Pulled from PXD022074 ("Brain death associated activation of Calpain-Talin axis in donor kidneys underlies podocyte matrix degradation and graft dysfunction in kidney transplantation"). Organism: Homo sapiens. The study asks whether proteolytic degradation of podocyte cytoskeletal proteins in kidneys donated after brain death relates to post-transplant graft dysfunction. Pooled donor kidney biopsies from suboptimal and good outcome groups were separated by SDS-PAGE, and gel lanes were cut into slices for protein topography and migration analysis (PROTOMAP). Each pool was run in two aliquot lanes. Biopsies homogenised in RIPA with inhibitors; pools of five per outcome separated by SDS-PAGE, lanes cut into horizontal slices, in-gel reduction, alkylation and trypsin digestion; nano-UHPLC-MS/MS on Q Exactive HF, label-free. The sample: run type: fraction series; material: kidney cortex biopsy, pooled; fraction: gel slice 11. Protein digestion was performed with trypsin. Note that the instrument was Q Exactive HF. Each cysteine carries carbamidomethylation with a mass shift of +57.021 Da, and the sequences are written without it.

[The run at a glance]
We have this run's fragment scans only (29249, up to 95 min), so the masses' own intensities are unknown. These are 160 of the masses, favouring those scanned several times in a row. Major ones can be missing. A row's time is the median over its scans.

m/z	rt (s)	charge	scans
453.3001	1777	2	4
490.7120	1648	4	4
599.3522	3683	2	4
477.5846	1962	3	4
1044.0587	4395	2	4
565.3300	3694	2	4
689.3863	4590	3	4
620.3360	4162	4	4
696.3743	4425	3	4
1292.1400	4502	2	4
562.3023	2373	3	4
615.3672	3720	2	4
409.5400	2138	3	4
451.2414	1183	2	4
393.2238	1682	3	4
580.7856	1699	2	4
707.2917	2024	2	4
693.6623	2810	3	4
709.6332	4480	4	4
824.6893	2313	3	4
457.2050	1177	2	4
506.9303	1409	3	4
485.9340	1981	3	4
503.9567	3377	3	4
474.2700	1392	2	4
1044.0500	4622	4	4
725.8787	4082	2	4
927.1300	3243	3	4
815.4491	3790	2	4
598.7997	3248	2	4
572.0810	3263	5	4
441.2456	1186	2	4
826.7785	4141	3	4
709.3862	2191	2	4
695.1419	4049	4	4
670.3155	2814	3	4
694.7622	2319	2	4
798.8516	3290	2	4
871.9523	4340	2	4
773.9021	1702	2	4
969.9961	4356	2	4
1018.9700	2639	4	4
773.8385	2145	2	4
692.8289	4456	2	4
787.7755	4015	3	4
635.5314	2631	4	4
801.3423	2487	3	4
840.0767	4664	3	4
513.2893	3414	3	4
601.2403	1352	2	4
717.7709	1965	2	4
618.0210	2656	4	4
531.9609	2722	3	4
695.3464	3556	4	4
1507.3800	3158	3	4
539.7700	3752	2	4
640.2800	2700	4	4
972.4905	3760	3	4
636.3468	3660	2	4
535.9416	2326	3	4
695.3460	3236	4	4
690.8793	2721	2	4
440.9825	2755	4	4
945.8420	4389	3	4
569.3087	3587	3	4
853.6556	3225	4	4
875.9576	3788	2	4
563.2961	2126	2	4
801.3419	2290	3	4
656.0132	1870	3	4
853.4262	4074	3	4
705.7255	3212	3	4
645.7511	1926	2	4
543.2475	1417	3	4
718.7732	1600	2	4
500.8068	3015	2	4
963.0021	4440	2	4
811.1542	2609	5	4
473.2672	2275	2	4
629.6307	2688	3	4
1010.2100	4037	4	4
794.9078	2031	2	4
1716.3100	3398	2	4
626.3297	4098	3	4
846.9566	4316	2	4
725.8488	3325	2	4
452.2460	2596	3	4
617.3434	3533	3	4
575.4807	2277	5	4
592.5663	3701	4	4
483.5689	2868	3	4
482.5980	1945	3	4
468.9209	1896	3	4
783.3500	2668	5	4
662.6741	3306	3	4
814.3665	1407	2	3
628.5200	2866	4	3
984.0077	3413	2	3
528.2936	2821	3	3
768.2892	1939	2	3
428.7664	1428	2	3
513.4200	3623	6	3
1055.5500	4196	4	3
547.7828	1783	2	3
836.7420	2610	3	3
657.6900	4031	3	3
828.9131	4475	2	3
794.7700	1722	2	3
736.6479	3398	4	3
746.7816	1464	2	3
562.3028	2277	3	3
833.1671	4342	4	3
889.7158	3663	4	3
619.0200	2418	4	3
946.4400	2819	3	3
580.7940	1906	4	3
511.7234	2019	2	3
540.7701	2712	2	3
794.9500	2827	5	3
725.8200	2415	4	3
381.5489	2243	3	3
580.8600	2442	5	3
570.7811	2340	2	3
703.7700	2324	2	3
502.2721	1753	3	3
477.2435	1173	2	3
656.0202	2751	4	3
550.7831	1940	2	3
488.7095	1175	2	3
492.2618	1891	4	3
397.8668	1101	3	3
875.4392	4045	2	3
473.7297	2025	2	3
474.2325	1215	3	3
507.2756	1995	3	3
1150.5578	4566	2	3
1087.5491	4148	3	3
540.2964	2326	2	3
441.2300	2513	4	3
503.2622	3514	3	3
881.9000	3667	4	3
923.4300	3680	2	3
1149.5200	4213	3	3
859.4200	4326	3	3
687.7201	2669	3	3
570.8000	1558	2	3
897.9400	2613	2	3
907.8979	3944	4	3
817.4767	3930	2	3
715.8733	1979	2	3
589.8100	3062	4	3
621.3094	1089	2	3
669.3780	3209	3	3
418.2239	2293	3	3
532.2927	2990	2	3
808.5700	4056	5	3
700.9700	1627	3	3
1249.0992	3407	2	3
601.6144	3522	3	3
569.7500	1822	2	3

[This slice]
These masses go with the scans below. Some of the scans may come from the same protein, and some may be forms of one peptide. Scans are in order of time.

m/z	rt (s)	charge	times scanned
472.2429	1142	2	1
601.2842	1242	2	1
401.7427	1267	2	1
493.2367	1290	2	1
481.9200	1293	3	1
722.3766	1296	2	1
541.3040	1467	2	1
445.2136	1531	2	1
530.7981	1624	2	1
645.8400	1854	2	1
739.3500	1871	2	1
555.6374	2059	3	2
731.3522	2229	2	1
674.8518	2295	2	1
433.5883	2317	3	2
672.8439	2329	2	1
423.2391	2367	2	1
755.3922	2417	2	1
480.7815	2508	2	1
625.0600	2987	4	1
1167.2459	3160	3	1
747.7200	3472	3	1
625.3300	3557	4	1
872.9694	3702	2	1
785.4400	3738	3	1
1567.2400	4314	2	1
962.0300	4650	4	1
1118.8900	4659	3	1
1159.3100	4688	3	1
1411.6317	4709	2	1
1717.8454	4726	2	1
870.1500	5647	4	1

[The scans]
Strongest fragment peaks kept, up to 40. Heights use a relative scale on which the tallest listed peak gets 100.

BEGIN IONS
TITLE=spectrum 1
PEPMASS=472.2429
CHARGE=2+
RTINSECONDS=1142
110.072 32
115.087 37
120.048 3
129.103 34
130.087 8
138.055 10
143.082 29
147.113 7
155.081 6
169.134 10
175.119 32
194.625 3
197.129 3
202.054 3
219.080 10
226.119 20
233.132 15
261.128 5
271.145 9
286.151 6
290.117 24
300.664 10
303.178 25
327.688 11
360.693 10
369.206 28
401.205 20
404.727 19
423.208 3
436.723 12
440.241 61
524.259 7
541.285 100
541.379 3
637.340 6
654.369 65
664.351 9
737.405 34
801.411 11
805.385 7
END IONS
Ranking:
  AAM(ox)ITHQR [99%]
Protein: Long-chain fatty acid transport protein 2 (SLC27A2, O14975)
Assignments:
110.072  imm. H
115.087  a2
143.082  b2
175.119  y1
219.080  int(AM(ox))
226.119  b3-CH4SO
233.132  int(M(ox)I-CO)
261.128  int(M(ox)I)
271.145  y4²⁺
286.151  y2-NH3
290.117  b3
303.178  y2
327.688  y5²⁺
369.206  y6-CH4SO²⁺
401.205  y6²⁺
404.727  y7-CH4SO²⁺
423.208  y3-NH3
436.723  y7²⁺
440.241  y3
524.259  y4-NH3
541.285  y4
637.340  y5-NH3
654.369  y5
737.405  y6-CH4SO
801.411  y6

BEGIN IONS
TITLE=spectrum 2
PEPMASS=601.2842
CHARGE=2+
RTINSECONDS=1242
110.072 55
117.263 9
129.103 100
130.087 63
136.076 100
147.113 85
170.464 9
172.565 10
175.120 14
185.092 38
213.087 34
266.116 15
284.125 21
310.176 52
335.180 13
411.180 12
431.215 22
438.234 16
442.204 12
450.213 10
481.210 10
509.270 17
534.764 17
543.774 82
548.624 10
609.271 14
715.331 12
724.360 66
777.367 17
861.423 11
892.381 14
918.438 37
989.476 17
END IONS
Ranking:
  DPAGHSQAGAYK [99%]
Protein: Isoform 2 of D-glutamate cyclase, mitochondrial (DGLUCY, Q7Z3D6-2) (or a close relative)
Assignments:
110.072  imm. H
129.103  y1-H2O
130.087  y1-NH3
136.076  imm. Y
147.113  y1
185.092  a2
213.087  b2
266.116  b3-H2O
284.125  b3
310.176  y2
411.180  b9²⁺
431.215  y8²⁺
438.234  y4
450.213  int(PAGHS)
509.270  y5
534.764  y11-H2O²⁺
543.774  y11²⁺
724.360  y7
861.423  y8
892.381  b10
918.438  y9
989.476  y10

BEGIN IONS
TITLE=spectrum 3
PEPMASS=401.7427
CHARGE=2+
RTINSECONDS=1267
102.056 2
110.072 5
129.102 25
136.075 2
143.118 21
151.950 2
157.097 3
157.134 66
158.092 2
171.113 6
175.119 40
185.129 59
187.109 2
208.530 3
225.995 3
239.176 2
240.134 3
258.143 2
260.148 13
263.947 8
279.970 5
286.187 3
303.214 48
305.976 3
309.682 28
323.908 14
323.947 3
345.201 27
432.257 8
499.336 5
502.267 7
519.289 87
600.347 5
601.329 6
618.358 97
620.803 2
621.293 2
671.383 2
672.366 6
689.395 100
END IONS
Ranking:
  IAVSEKR [99%]
Protein: Ladinin-1 (LAD1, O00515)
Assignments:
102.056  imm. E
143.118  int(AV-CO)
157.134  a2
158.092  y1-NH3
171.113  int(AV)
175.119  y1
185.129  b2
187.109  int(VS)
240.134  int(EK-H2O)
258.143  int(EK)
260.148  y4²⁺
286.187  y2-NH3
303.214  y2
309.682  y5²⁺
345.201  y6²⁺
432.257  y3
502.267  y4-NH3
519.289  y4
600.347  y5-H2O
601.329  y5-NH3
618.358  y5
671.383  y6-H2O
672.366  y6-NH3
689.395  y6

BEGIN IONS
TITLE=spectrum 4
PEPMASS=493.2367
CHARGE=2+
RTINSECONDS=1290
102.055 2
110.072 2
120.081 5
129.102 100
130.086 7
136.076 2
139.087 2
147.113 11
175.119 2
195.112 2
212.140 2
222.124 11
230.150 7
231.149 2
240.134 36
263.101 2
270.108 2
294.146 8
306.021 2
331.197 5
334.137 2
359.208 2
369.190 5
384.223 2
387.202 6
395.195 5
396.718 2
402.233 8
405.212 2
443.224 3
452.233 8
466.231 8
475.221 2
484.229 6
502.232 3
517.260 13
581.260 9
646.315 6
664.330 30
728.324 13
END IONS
Ranking:
  EKFDATM(ox)K [99%]
Protein: Carnitine O-palmitoyltransferase 2, mitochondrial (CPT2, P23786)
Assignments:
102.055  a1
120.081  imm. F
129.102  y1-H2O
130.086  y1-NH3
147.113  y1
230.150  a2
240.134  b2-H2O
294.146  y2
331.197  y3-CH4SO
334.137  int(FDA)
387.202  b3-H2O
395.195  y3
402.233  y4-CH4SO
405.212  b3
466.231  y4
484.229  precursor-H2O²⁺
502.232  b4-H2O
517.260  y5-CH4SO
581.260  y5
664.330  y6-CH4SO
728.324  y6

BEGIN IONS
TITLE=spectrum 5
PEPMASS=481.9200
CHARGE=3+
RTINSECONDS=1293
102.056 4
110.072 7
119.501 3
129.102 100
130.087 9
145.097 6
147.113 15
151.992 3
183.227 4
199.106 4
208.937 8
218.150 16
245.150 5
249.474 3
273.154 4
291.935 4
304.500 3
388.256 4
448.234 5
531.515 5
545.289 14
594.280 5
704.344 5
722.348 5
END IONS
Ranking:
  KQGDGGKDLPTEAK [90%]
Protein: Vacuolar protein sorting-associated protein 33A (VPS33A, Q96AX1)
Assignments:
102.056  imm. E
129.102  y1-H2O
130.087  y1-NH3
147.113  y1
218.150  y2
273.154  y5²⁺
448.234  y4
545.289  y5

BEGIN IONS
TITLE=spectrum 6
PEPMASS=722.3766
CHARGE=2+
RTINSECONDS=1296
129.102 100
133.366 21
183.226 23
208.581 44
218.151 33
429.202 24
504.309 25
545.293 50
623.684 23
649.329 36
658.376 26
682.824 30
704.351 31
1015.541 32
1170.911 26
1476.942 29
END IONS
Ranking:
  KQGDGGKDLPTEAK [90%]
Protein: Vacuolar protein sorting-associated protein 33A (VPS33A, Q96AX1)
Assignments:
129.102  y1-H2O
218.151  y2
429.202  b4
545.293  y5
649.329  b13²⁺
658.376  y6
1015.541  y10

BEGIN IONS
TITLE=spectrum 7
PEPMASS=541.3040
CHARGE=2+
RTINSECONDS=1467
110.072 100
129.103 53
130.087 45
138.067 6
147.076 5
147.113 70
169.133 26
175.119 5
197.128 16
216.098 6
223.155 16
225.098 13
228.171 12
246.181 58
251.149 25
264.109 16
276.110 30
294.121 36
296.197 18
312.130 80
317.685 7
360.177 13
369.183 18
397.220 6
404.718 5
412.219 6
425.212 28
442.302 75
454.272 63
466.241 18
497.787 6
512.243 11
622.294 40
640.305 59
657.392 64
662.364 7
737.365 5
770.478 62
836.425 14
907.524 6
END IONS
Ranking:
  SSHLSQPVVK [99%]
Protein: Doublecortin domain-containing protein 2 (DCDC2, Q9UHG0)
Assignments:
110.072  imm. H
129.103  y1-H2O
130.087  y1-NH3
147.076  a2
147.113  y1
169.133  int(PV-CO)
197.128  int(PV)
216.098  int(SQ)
223.155  int(HL-CO)
225.098  int(SH)
228.171  y2-H2O
246.181  y2
251.149  int(HL)
294.121  b3-H2O
296.197  int(PVV)
312.130  b3
360.177  b7-H2O²⁺
369.183  b7²⁺
397.220  a4
412.219  int(SQPV)
425.212  b4
442.302  y4
454.272  y8²⁺
466.241  int(HLSQ)
497.787  y9²⁺
512.243  b5
622.294  b6-H2O
640.305  b6
657.392  y6
737.365  b7
770.478  y7
836.425  b8

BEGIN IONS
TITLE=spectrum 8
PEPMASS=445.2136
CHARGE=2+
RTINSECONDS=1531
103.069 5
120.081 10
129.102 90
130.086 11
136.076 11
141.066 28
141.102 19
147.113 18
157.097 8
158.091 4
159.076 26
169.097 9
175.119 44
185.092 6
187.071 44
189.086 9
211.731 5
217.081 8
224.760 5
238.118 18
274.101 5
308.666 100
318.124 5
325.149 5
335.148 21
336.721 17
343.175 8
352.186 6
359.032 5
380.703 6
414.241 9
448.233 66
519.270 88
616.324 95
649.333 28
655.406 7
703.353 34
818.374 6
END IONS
Ranking:
  ADSPALCR [99%]
Protein: Sphingomyelin phosphodiesterase (SMPD1, P17405)
Assignments:
141.102  int(PA-CO)
157.097  int(SP-CO)
158.091  y1-NH3
159.076  a2
169.097  int(PA)
175.119  y1
185.092  int(SP)
187.071  b2
274.101  b3
308.666  y5²⁺
318.124  y2-NH3
335.148  y2
343.175  y6-H2O²⁺
352.186  y6²⁺
448.233  y3
519.270  y4
616.324  y5
703.353  y6
818.374  y7

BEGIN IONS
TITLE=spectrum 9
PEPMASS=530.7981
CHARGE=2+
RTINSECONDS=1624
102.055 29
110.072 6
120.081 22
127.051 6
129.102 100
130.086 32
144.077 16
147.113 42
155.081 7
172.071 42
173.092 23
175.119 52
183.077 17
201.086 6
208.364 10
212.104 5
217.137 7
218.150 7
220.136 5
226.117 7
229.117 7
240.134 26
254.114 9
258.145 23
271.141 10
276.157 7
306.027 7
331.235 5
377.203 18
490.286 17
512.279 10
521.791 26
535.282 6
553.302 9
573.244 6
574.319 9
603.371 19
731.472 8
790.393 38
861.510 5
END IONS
Ranking:
  EAEKLLTEK [99%]
Protein: Tyrosine-protein phosphatase non-receptor type 11 (PTPN11, Q06124)
Assignments:
102.055  a1
129.102  y1-H2O
130.086  y1-NH3
147.113  y1
173.092  a2
183.077  b2-H2O
201.086  b2
258.145  y2-H2O
276.157  y2
377.203  y3
490.286  y4
521.791  precursor-H2O²⁺
553.302  b5-H2O
603.371  y5
731.472  y6
Likely interfering peptide: NGVSEENLAK, 2+, precursor 530.77. Ions: b2 172.071, y2 218.150, b3 271.141, y3 331.235, y5 574.319, y7 790.393

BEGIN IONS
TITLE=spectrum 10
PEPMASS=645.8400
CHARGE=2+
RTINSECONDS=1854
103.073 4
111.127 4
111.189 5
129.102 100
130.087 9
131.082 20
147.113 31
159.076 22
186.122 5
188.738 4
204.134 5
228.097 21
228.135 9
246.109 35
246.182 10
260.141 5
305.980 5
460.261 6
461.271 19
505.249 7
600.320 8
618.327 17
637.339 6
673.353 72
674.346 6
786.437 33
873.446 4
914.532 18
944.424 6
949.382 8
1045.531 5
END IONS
Ranking:
  SASMKLPDNTVK [99%]
Protein: Ladinin-1 (LAD1, O00515)
Assignments:
129.102  y1-H2O
130.087  y1-NH3
131.082  a2
147.113  y1
159.076  b2
228.097  b3-H2O
246.109  b3
246.182  y2
260.141  int(MK)
460.261  int(SMKL)
461.271  y4
505.249  b5
600.320  b6-H2O
618.327  b6
673.353  y6
786.437  y7
914.532  y8

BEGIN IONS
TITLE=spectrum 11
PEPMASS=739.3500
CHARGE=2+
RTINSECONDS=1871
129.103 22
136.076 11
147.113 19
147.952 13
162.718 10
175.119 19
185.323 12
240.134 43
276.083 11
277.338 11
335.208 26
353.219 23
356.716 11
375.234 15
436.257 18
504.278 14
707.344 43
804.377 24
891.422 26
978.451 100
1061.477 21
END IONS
Ranking:
  (pyro)-QKLM(ox)SSGNEESLR [99%]
Protein: Carnitine O-palmitoyltransferase 2, mitochondrial (CPT2, P23786)
Assignments:
175.119  y1
240.134  b2
335.208  b3-H2O
353.219  b3
375.234  y3
436.257  b4-CH4SO
504.278  y4
804.377  y7
891.422  y8
978.451  y9

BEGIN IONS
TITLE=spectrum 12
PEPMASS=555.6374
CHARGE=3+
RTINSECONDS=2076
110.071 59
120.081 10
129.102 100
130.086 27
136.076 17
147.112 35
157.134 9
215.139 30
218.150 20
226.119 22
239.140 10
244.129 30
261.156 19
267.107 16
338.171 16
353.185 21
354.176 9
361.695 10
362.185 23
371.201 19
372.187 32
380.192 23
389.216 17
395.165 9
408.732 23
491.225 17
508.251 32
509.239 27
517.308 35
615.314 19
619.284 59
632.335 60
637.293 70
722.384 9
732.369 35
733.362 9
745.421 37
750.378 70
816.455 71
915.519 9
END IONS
Ranking:
  ELHEQLVALDKQNK [99%]
Protein: Carnitine O-palmitoyltransferase 2, mitochondrial (CPT2, P23786)
Assignments:
110.071  imm. H
129.102  y1-H2O
130.086  y1-NH3
147.112  y1
215.139  a2
244.129  y2-NH3
261.156  y2
267.107  int(HE)
362.185  b3-H2O
371.201  y3-H2O
372.187  y3-NH3
380.192  b3
389.216  y3
395.165  int(HEQ)
408.732  y7²⁺
491.225  b4-H2O
508.251  int(LHEQ)
509.239  b4
517.308  y4
615.314  y5-NH3
619.284  b5-H2O
632.335  y5
637.293  b5
722.384  a6
732.369  b6-H2O
745.421  y6
750.378  b6
816.455  y7
915.519  y8

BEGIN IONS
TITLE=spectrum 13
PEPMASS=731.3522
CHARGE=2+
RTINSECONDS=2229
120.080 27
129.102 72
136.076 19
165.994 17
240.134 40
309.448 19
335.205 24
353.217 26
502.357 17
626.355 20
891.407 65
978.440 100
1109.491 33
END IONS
Compared with scan 11, the neutral mass is about 16.00 Da lighter. Shared peaks include that scan's b2, b3, y8 and y9.
Ranking:
  (pyro)-QKLMSSGNEESLR [90%]
Protein: Carnitine O-palmitoyltransferase 2, mitochondrial (CPT2, P23786)
Assignments:
240.134  b2
335.205  b3-H2O
353.217  b3
891.407  y8
978.440  y9
1109.491  y10

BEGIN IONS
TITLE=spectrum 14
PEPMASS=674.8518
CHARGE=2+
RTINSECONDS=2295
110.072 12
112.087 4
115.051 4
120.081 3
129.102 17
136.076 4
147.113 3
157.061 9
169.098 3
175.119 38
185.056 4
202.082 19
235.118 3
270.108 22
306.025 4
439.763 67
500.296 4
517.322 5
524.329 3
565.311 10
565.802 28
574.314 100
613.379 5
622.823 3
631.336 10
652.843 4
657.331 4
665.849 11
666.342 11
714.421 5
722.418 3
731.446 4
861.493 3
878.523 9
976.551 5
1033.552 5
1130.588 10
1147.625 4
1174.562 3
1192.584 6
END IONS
Ranking:
  SNPGDFTLSVRR [99%]
Protein: Tyrosine-protein phosphatase non-receptor type 11 (PTPN11, Q06124)
Assignments:
112.087  imm. R-NH3
120.081  imm. F
175.119  y1
185.056  b2-NH3
202.082  b2
270.108  int(PGD)
439.763  y7²⁺
500.296  y4-NH3
517.322  y4
565.311  y10-H2O²⁺
565.802  y10-NH3²⁺
574.314  y10²⁺
613.379  y5-NH3
622.823  y11-NH3²⁺
631.336  y11²⁺
665.849  precursor-H2O²⁺
666.342  precursor-NH3²⁺
714.421  y6-NH3
731.446  y6
861.493  y7-NH3
878.523  y7
1033.552  y9-NH3
1130.588  y10-NH3
1147.625  y10

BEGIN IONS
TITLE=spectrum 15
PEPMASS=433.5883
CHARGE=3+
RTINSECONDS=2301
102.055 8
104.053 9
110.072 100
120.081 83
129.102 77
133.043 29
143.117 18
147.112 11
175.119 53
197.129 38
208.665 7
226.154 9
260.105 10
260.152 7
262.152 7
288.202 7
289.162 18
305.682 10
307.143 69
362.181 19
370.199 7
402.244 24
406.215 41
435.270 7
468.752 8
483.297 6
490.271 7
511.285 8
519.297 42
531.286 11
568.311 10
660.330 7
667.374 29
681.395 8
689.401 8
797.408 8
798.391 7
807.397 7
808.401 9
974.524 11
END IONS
Ranking:
  VPKGEVGLLVCK [99%]
Protein: Long-chain fatty acid transport protein 2 (SLC27A2, O14975)
Assignments:
102.055  imm. E
129.102  y1-H2O
133.043  imm. C(cam)
147.112  y1
197.129  b2
260.152  y4²⁺
305.682  b6²⁺
307.143  y2
406.215  y3
511.285  b5
519.297  y4
568.311  b11-NH3²⁺
667.374  b7
689.401  y6
974.524  y9

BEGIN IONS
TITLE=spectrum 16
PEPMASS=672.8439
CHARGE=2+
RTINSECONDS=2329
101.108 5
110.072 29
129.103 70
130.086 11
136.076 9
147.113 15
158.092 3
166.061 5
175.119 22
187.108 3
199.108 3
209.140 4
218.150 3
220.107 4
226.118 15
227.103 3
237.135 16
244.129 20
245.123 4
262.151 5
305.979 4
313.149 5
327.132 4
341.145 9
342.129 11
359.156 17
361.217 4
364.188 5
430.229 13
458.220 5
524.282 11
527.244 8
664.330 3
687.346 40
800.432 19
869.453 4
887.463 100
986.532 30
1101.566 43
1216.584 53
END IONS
Ranking:
  KDDVSIYYVSR [99%]
Protein: Long-chain fatty acid transport protein 2 (SLC27A2, O14975)
Assignments:
101.108  a1
136.076  imm. Y
158.092  y1-NH3
175.119  y1
187.108  int(VS)
226.118  b2-H2O
227.103  b2-NH3
244.129  b2
245.123  y2-NH3
262.151  y2
327.132  int(YY)
341.145  b3-H2O
342.129  b3-NH3
359.156  b3
361.217  y3
364.188  int(SIY)
430.229  a4
458.220  b4
524.282  y4
527.244  b5-H2O
664.330  precursor-NH3²⁺
687.346  y5
800.432  y6
869.453  y7-H2O
887.463  y7
986.532  y8
1101.566  y9
1216.584  y10

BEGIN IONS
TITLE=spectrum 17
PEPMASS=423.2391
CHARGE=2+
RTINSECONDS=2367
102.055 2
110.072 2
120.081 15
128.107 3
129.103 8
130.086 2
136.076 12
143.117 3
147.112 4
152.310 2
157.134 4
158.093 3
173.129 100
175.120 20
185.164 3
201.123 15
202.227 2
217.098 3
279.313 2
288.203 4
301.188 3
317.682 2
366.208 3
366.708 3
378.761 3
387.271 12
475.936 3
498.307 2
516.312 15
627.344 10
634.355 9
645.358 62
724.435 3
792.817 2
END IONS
Ranking:
  SIEEVLR [95%]
Protein: Vacuolar protein sorting-associated protein 33A (VPS33A, Q96AX1) (or a close relative)
Assignments:
102.055  imm. E
158.093  y1-NH3
173.129  a2
175.120  y1
201.123  b2
288.203  y2
387.271  y3
498.307  y4-H2O
516.312  y4
627.344  y5-H2O
645.358  y5

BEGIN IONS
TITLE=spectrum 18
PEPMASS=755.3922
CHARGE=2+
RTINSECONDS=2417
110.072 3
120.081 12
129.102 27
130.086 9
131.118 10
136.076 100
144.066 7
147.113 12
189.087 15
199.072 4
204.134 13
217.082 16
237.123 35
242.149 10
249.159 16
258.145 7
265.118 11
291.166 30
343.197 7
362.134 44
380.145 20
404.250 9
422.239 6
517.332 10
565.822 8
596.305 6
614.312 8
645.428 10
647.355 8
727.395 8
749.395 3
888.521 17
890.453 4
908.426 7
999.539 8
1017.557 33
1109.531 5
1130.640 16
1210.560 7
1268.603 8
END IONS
Ranking:
  DTYIENEKLISGK [99%]
Protein: Dolichyl-diphosphooligosaccharide--protein glycosyltransferase subunit 1 (RPN1, P04843)
Assignments:
129.102  y1-H2O
130.086  y1-NH3
136.076  imm. Y
147.113  y1
189.087  a2
199.072  b2-H2O
204.134  y2
217.082  b2
237.123  int(TY-CO)
258.145  int(EK)
265.118  int(TY)
291.166  y3
362.134  b3-H2O
380.145  b3
404.250  y4
517.332  y5
565.822  y10²⁺
645.428  y6
647.355  y11²⁺
888.521  y8
999.539  y9-H2O
1017.557  y9
1130.640  y10

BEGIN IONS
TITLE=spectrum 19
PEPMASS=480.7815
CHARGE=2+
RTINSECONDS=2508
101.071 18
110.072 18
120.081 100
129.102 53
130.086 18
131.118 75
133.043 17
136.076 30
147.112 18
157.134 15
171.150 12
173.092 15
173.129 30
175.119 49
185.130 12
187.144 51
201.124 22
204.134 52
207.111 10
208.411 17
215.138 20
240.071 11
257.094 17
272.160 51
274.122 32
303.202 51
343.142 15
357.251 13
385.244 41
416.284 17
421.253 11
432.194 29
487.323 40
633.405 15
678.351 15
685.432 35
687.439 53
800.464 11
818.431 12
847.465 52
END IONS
Ranking:
  ICSIALVGK [99%]
Protein: CTP synthase 2 (CTPS2, Q9NRF8)
Assignments:
129.102  y1-H2O
130.086  y1-NH3
133.043  imm. C(cam)
147.112  y1
204.134  y2
272.160  int(SIA)
274.122  b2
303.202  y3
343.142  b3-H2O
385.244  int(SIAL)
416.284  y4
487.323  y5
687.439  y7
847.465  y8

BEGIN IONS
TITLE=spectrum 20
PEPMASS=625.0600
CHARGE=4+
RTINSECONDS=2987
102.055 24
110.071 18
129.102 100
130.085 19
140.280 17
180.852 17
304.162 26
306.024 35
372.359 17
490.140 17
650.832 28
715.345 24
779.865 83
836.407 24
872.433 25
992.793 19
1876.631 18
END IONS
Ranking:
  EQRGPWALEEESLVGREPEER at M+1 [90%]
Protein: Ladinin-1 (LAD1, O00515)
Assignments:
102.055  a1
304.162  y2
650.832  y11²⁺
715.345  y12²⁺
779.865  y13²⁺
836.407  y14²⁺
872.433  y7

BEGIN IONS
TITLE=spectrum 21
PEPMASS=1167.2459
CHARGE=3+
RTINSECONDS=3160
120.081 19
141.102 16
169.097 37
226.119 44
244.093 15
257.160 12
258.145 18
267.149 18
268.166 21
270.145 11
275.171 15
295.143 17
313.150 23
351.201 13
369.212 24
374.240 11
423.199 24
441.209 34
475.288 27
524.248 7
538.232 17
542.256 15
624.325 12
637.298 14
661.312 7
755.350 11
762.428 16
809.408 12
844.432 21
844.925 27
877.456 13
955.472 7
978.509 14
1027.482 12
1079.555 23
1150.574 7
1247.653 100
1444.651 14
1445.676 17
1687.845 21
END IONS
Ranking:
  FFNEVFKDSTQTPAVTPQSQPATTDSTVTVQK [99%]
Protein: Carnitine O-palmitoyltransferase 2, mitochondrial (CPT2, P23786)
Assignments:
120.081  imm. F
141.102  int(PA-CO)
169.097  int(PA)
226.119  int(PQ)
244.093  int(NE)
257.160  y2-H2O
258.145  y2-NH3
267.149  a2
268.166  int(PAV)
270.145  int(TPA)
275.171  y2
295.143  b2
313.150  int(PQS)
369.212  int(TPAV)
374.240  y3
441.209  int(PQSQ)
475.288  y4
538.232  b4
624.325  y12²⁺
637.298  b5
762.428  y7
844.432  y16²⁺
877.456  y8
955.472  b17²⁺
978.509  y9
1027.482  b8
1079.555  y10
1150.574  y11
1247.653  y12
1444.651  b12
1687.845  y16

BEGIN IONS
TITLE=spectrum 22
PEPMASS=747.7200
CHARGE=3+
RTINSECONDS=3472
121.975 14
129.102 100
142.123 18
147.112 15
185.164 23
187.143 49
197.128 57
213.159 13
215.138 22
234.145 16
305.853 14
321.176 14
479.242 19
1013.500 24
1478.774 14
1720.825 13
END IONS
Ranking:
  ITAMDTEDQGVKVFLISASSK at M+1 [90%]
Protein: Ran-binding protein 3 (RANBP3, Q9H6Z4)
Assignments:
129.102  y1-H2O
147.112  y1
187.143  a2
197.128  b2-H2O
215.138  b2
234.145  y2
321.176  y3
479.242  y5
1013.500  y19²⁺

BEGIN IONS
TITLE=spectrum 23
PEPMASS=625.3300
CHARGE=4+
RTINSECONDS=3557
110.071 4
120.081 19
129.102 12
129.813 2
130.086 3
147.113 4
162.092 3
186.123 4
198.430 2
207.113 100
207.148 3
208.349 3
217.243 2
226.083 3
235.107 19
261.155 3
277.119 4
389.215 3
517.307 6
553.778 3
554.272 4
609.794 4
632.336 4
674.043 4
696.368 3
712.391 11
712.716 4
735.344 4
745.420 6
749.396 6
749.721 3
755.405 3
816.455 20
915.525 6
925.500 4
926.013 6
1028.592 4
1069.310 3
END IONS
Against scan 12, this peptide measures about 833.40 Da heavier. Recurring here: scan 12's y1, y2, y3, y4, y5, y6, y7 and y8.
Ranking:
  SFEN(deam)GIGKELHEQLVALDKQNK [55%]
  SFENGIGKELHEQLVALDKQNK at M+1 [35%]
Protein: Carnitine O-palmitoyltransferase 2, mitochondrial (CPT2, P23786)
Assignments, assuming the first:
110.071  imm. H
120.081  imm. F
129.102  y1-H2O
130.086  y1-NH3
147.113  y1
186.123  int(GK)
207.113  a2
235.107  b2
261.155  y2
277.119  int(FE)
389.215  y3
517.307  y4
632.336  y5
674.043  y18³⁺
712.391  y19³⁺
745.420  y6
755.405  y20³⁺
816.455  y7
915.525  y8
925.500  y16²⁺

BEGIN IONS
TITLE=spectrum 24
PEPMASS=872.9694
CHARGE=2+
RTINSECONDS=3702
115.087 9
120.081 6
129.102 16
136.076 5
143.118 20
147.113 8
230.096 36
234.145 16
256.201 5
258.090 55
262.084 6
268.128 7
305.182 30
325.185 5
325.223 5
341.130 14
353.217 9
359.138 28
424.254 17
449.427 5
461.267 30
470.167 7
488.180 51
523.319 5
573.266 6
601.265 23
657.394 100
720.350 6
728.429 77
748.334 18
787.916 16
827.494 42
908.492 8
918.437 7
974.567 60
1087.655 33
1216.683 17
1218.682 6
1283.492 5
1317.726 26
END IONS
Ranking:
  GLPCTELFVAPVGVASK [99%]
Protein: Ladinin-1 (LAD1, O00515)
Assignments:
120.081  imm. F
129.102  y1-H2O
143.118  a2
147.113  y1
230.096  int(PC-CO)
234.145  y2
258.090  int(PC)
262.084  int(CT)
305.182  y3
325.185  int(APVG)
341.130  int(PCT-H2O)
353.217  int(PVGV)
359.138  int(PCT)
424.254  int(PVGVA)
461.267  y5
488.180  int(PCTE)
601.265  int(PCTEL)
657.394  y7
728.429  y8
748.334  int(PCTELF)
787.916  y15²⁺
827.494  y9
918.437  b8
974.567  y10
1087.655  y11
1216.683  y12
1317.726  y13

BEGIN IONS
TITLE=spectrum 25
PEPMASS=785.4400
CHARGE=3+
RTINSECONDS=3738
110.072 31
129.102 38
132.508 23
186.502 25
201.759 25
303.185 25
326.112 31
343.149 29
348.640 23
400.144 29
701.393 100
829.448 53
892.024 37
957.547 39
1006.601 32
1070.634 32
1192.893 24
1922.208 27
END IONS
Ranking:
  NPMVETLGTVLQLKQPLNTTR at M+1 [90%]
Protein: Tyrosine-protein phosphatase non-receptor type 11 (PTPN11, Q06124)
Assignments:
326.112  b3-NH3
701.393  y6
829.448  y7
892.024  y16²⁺
957.547  y8
1070.634  y9

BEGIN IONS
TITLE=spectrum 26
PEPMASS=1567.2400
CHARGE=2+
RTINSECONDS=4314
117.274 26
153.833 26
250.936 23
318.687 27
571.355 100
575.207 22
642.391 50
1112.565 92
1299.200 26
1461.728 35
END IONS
Ranking:
  LWMDDVNEQNPTDISYVYSGYAPLSVR at M+1 [55%]
Protein: Vacuolar protein sorting-associated protein 33A (VPS33A, Q96AX1), if the peptide is right
Assignments:
571.355  y5
642.391  y6
1112.565  y10
1461.728  y13

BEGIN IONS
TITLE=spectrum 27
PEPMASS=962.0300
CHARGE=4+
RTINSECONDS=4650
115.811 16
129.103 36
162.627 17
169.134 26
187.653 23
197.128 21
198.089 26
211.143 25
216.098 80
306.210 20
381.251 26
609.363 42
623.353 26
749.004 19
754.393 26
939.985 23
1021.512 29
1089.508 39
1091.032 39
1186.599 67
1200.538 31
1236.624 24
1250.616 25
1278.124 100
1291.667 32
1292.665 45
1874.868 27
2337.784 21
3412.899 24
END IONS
Ranking:
  LPVALDPGAKISVIVETVYTHVLHPYPTQITQSEK at M+1 [60%]
Protein: Dolichyl-diphosphooligosaccharide--protein glycosyltransferase subunit 1 (RPN1, P04843), if the peptide is right
Assignments:
129.103  y1-H2O
211.143  b2
381.251  b4
609.363  b6
939.985  y16²⁺
1021.512  y17²⁺
1291.667  y11
1292.665  y11 isotope

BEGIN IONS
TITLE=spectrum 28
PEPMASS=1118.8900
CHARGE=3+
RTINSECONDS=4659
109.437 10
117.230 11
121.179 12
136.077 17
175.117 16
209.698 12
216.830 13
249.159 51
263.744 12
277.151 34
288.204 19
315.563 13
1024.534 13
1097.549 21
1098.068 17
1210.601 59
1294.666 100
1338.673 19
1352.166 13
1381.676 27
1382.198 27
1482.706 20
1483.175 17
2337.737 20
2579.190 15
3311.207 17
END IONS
Ranking:
  YILSDSSPAPEFPLAYLTSEN(deam)RDIWAELR [60%]
  YILSDSSPAPEFPLAYLTSENRDIWAELR at M+1 [10%]
Either deamidation, or the instrument picked a heavier isotope.
Protein: Carnitine O-palmitoyltransferase 2, mitochondrial (CPT2, P23786), if the peptide is right
Assignments, assuming the first:
136.077  imm. Y
175.117  y1
249.159  a2
277.151  b2
288.204  y2
1024.534  y17²⁺
1098.068  y18²⁺
1338.673  y23²⁺
1382.198  y24²⁺

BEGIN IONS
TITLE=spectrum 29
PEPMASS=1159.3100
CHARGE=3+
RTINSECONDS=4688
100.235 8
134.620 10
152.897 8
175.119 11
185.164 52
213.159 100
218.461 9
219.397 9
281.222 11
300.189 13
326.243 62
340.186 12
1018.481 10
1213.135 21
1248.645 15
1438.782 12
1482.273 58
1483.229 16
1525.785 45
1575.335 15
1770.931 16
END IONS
Ranking:
  VLLVSPELQ(deam)AAVEEILPSLKKDDVSIYYVSR at M+1 [60%]
Protein: Long-chain fatty acid transport protein 2 (SLC27A2, O14975), if the peptide is right
Assignments:
175.119  y1
185.164  a2
213.159  b2
300.189  int(LVS)
326.243  b3
340.186  int(PEL)
1482.273  y26²⁺
1525.785  y27²⁺
1575.335  y28²⁺

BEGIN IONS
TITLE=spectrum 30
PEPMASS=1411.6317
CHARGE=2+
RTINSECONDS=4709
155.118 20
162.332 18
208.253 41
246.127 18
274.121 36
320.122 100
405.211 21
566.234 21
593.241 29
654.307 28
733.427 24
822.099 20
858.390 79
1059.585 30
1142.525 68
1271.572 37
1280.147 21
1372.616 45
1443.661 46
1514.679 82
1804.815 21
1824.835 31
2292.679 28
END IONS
Ranking:
  FGDICIYEFYAATEGNIGFMNYAR [90%]
Protein: Long-chain fatty acid transport protein 2 (SLC27A2, O14975)
Assignments:
246.127  int(IC-CO)
274.121  int(IC)
320.122  b3
593.241  b5
654.307  y5
858.390  y7
1142.525  y10
1271.572  y11
1372.616  y12
1443.661  y13
1514.679  y14
1824.835  y16

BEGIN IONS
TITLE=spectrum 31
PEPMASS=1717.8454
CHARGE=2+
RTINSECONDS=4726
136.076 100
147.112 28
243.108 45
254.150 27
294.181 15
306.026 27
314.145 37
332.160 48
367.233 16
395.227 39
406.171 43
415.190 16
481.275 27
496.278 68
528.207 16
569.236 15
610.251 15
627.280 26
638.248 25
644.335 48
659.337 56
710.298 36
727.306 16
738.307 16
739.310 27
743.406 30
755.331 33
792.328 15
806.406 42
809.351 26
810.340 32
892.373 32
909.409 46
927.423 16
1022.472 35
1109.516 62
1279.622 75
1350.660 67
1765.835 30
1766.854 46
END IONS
Ranking:
  VSYYNQATPGVLNYVTTNVAGLSSEFYTTFK [90%]
Protein: Isoform 2 of Acyl-coenzyme A thioesterase 11 (ACOT11, Q8WXI4-2)
Assignments:
136.076  imm. Y
147.112  y1
243.108  int(NQ)
254.150  int(PGV)
294.181  y2
314.145  int(NQA)
332.160  b3-H2O
367.233  int(PGVL)
395.227  y3
406.171  int(YNQ)
415.190  int(NQAT)
481.275  int(PGVLN)
496.278  y4
528.207  int(SYYN)
569.236  int(YYNQ)
610.251  b5-NH3
627.280  b5
644.335  int(PGVLNY)
659.337  y5
738.307  b6-NH3
755.331  b6
806.406  y6
809.351  b7-NH3
909.409  b8-H2O
927.423  b8
1022.472  y8
1109.516  y9
1279.622  y11
1350.660  y12
1765.835  y16

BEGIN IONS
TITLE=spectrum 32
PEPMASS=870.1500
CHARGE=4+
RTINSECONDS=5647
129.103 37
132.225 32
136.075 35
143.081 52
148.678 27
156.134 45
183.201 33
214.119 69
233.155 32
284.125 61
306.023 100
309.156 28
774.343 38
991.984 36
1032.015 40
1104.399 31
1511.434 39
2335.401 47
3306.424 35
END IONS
Ranking:
  AAAAAARLHGGFDSDCSEDGEALN(deam)GEPELDLTSK at M+2 [30%]
  AAAAAARLHGGFDSDCSEDGEALNGEPELDLTSK at M+3 [25%]
Either deamidation, or the instrument picked a heavier isotope.
Protein: GTP-binding protein 1 (GTPBP1, O00178), if the peptide is right
Assignments, assuming the first:
129.103  y1-H2O
143.081  b2
214.119  b3

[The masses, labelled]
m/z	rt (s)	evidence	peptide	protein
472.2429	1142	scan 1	AAM(ox)ITHQR	SLC27A2
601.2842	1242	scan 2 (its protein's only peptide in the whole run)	DPAGHSQAGAYK	DGLUCY (or a close relative) (rests on one peptide)
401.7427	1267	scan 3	IAVSEKR	LAD1
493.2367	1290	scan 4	EKFDATM(ox)K	CPT2
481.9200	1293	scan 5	KQGDGGKDLPTEAK	VPS33A
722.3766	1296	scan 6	KQGDGGKDLPTEAK	VPS33A
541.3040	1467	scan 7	SSHLSQPVVK	DCDC2
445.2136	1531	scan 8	ADSPALCR	SMPD1
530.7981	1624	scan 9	EAEKLLTEK	PTPN11
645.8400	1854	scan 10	SASMKLPDNTVK	LAD1
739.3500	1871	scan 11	(pyro)-QKLM(ox)SSGNEESLR	CPT2
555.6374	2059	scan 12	ELHEQLVALDKQNK	CPT2
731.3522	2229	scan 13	(pyro)-QKLMSSGNEESLR	CPT2
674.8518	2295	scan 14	SNPGDFTLSVRR	PTPN11
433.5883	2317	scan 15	VPKGEVGLLVCK	SLC27A2
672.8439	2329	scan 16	KDDVSIYYVSR	SLC27A2
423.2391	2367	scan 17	SIEEVLR	VPS33A (or a close relative)
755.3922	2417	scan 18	DTYIENEKLISGK	RPN1
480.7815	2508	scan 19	ICSIALVGK	CTPS2
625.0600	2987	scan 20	EQRGPWALEEESLVGREPEER at M+1	LAD1
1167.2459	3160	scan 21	FFNEVFKDSTQTPAVTPQSQPATTDSTVTVQK	CPT2
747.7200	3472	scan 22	ITAMDTEDQGVKVFLISASSK at M+1	RANBP3
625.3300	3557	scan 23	SFEN(deam)GIGKELHEQLVALDKQNK (modification uncertain)	CPT2
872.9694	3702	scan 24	GLPCTELFVAPVGVASK	LAD1
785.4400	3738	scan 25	NPMVETLGTVLQLKQPLNTTR at M+1	PTPN11
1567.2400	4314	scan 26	LWMDDVNEQNPTDISYVYSGYAPLSVR at M+1 (uncertain)	VPS33A, if the peptide is right
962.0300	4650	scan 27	LPVALDPGAKISVIVETVYTHVLHPYPTQITQSEK at M+1 (uncertain)	RPN1, if the peptide is right
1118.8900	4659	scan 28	YILSDSSPAPEFPLAYLTSEN(deam)RDIWAELR (uncertain)	CPT2, if the peptide is right
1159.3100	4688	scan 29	VLLVSPELQ(deam)AAVEEILPSLKKDDVSIYYVSR at M+1 (uncertain)	SLC27A2, if the peptide is right
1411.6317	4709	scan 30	FGDICIYEFYAATEGNIGFMNYAR	SLC27A2
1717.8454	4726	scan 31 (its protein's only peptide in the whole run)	VSYYNQATPGVLNYVTTNVAGLSSEFYTTFK	ACOT11 (rests on one peptide)
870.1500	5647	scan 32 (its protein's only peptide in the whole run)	AAAAAARLHGGFDSDCSEDGEALN(deam)GEPELDLTSK at M+2 (only a guess)	GTPBP1, if the peptide is right (rests on one peptide)

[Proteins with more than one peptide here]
- Scans 1, 15, 16 and 30: 4 peptides of Long-chain fatty acid transport protein 2 (SLC27A2, O14975). These scans cover residues 174-184, 234-241, 353-376 and 417-428 of its 620 residues. Scan 29 may belong here too.
- Scans 3, 10, 20 and 24: 4 peptides of Ladinin-1 (LAD1, O00515). These scans cover residues 149-169, 218-224, 392-403 and 425-441 of its 517 residues.
- Scans 4, 11, 12, 13, 21 and 23: 5 peptides of Carnitine O-palmitoyltransferase 2, mitochondrial (CPT2, P23786). These scans cover residues 86-107, 304-316, 383-414 and 432-439 of its 658 residues. Scan 28 may belong here too.
- Scans 5, 6 and 17: 2 peptides of Vacuolar protein sorting-associated protein 33A (VPS33A, Q96AX1). These scans cover residues 272-285 and 510-516 of its 596 residues. 1 of the peptides could also come from a close relative. Scan 26 may belong here too.
- Scans 9, 14 and 25: 3 peptides of Tyrosine-protein phosphatase non-receptor type 11 (PTPN11, Q06124). These scans cover residues 36-47, 121-129 and 200-220 of its 593 residues.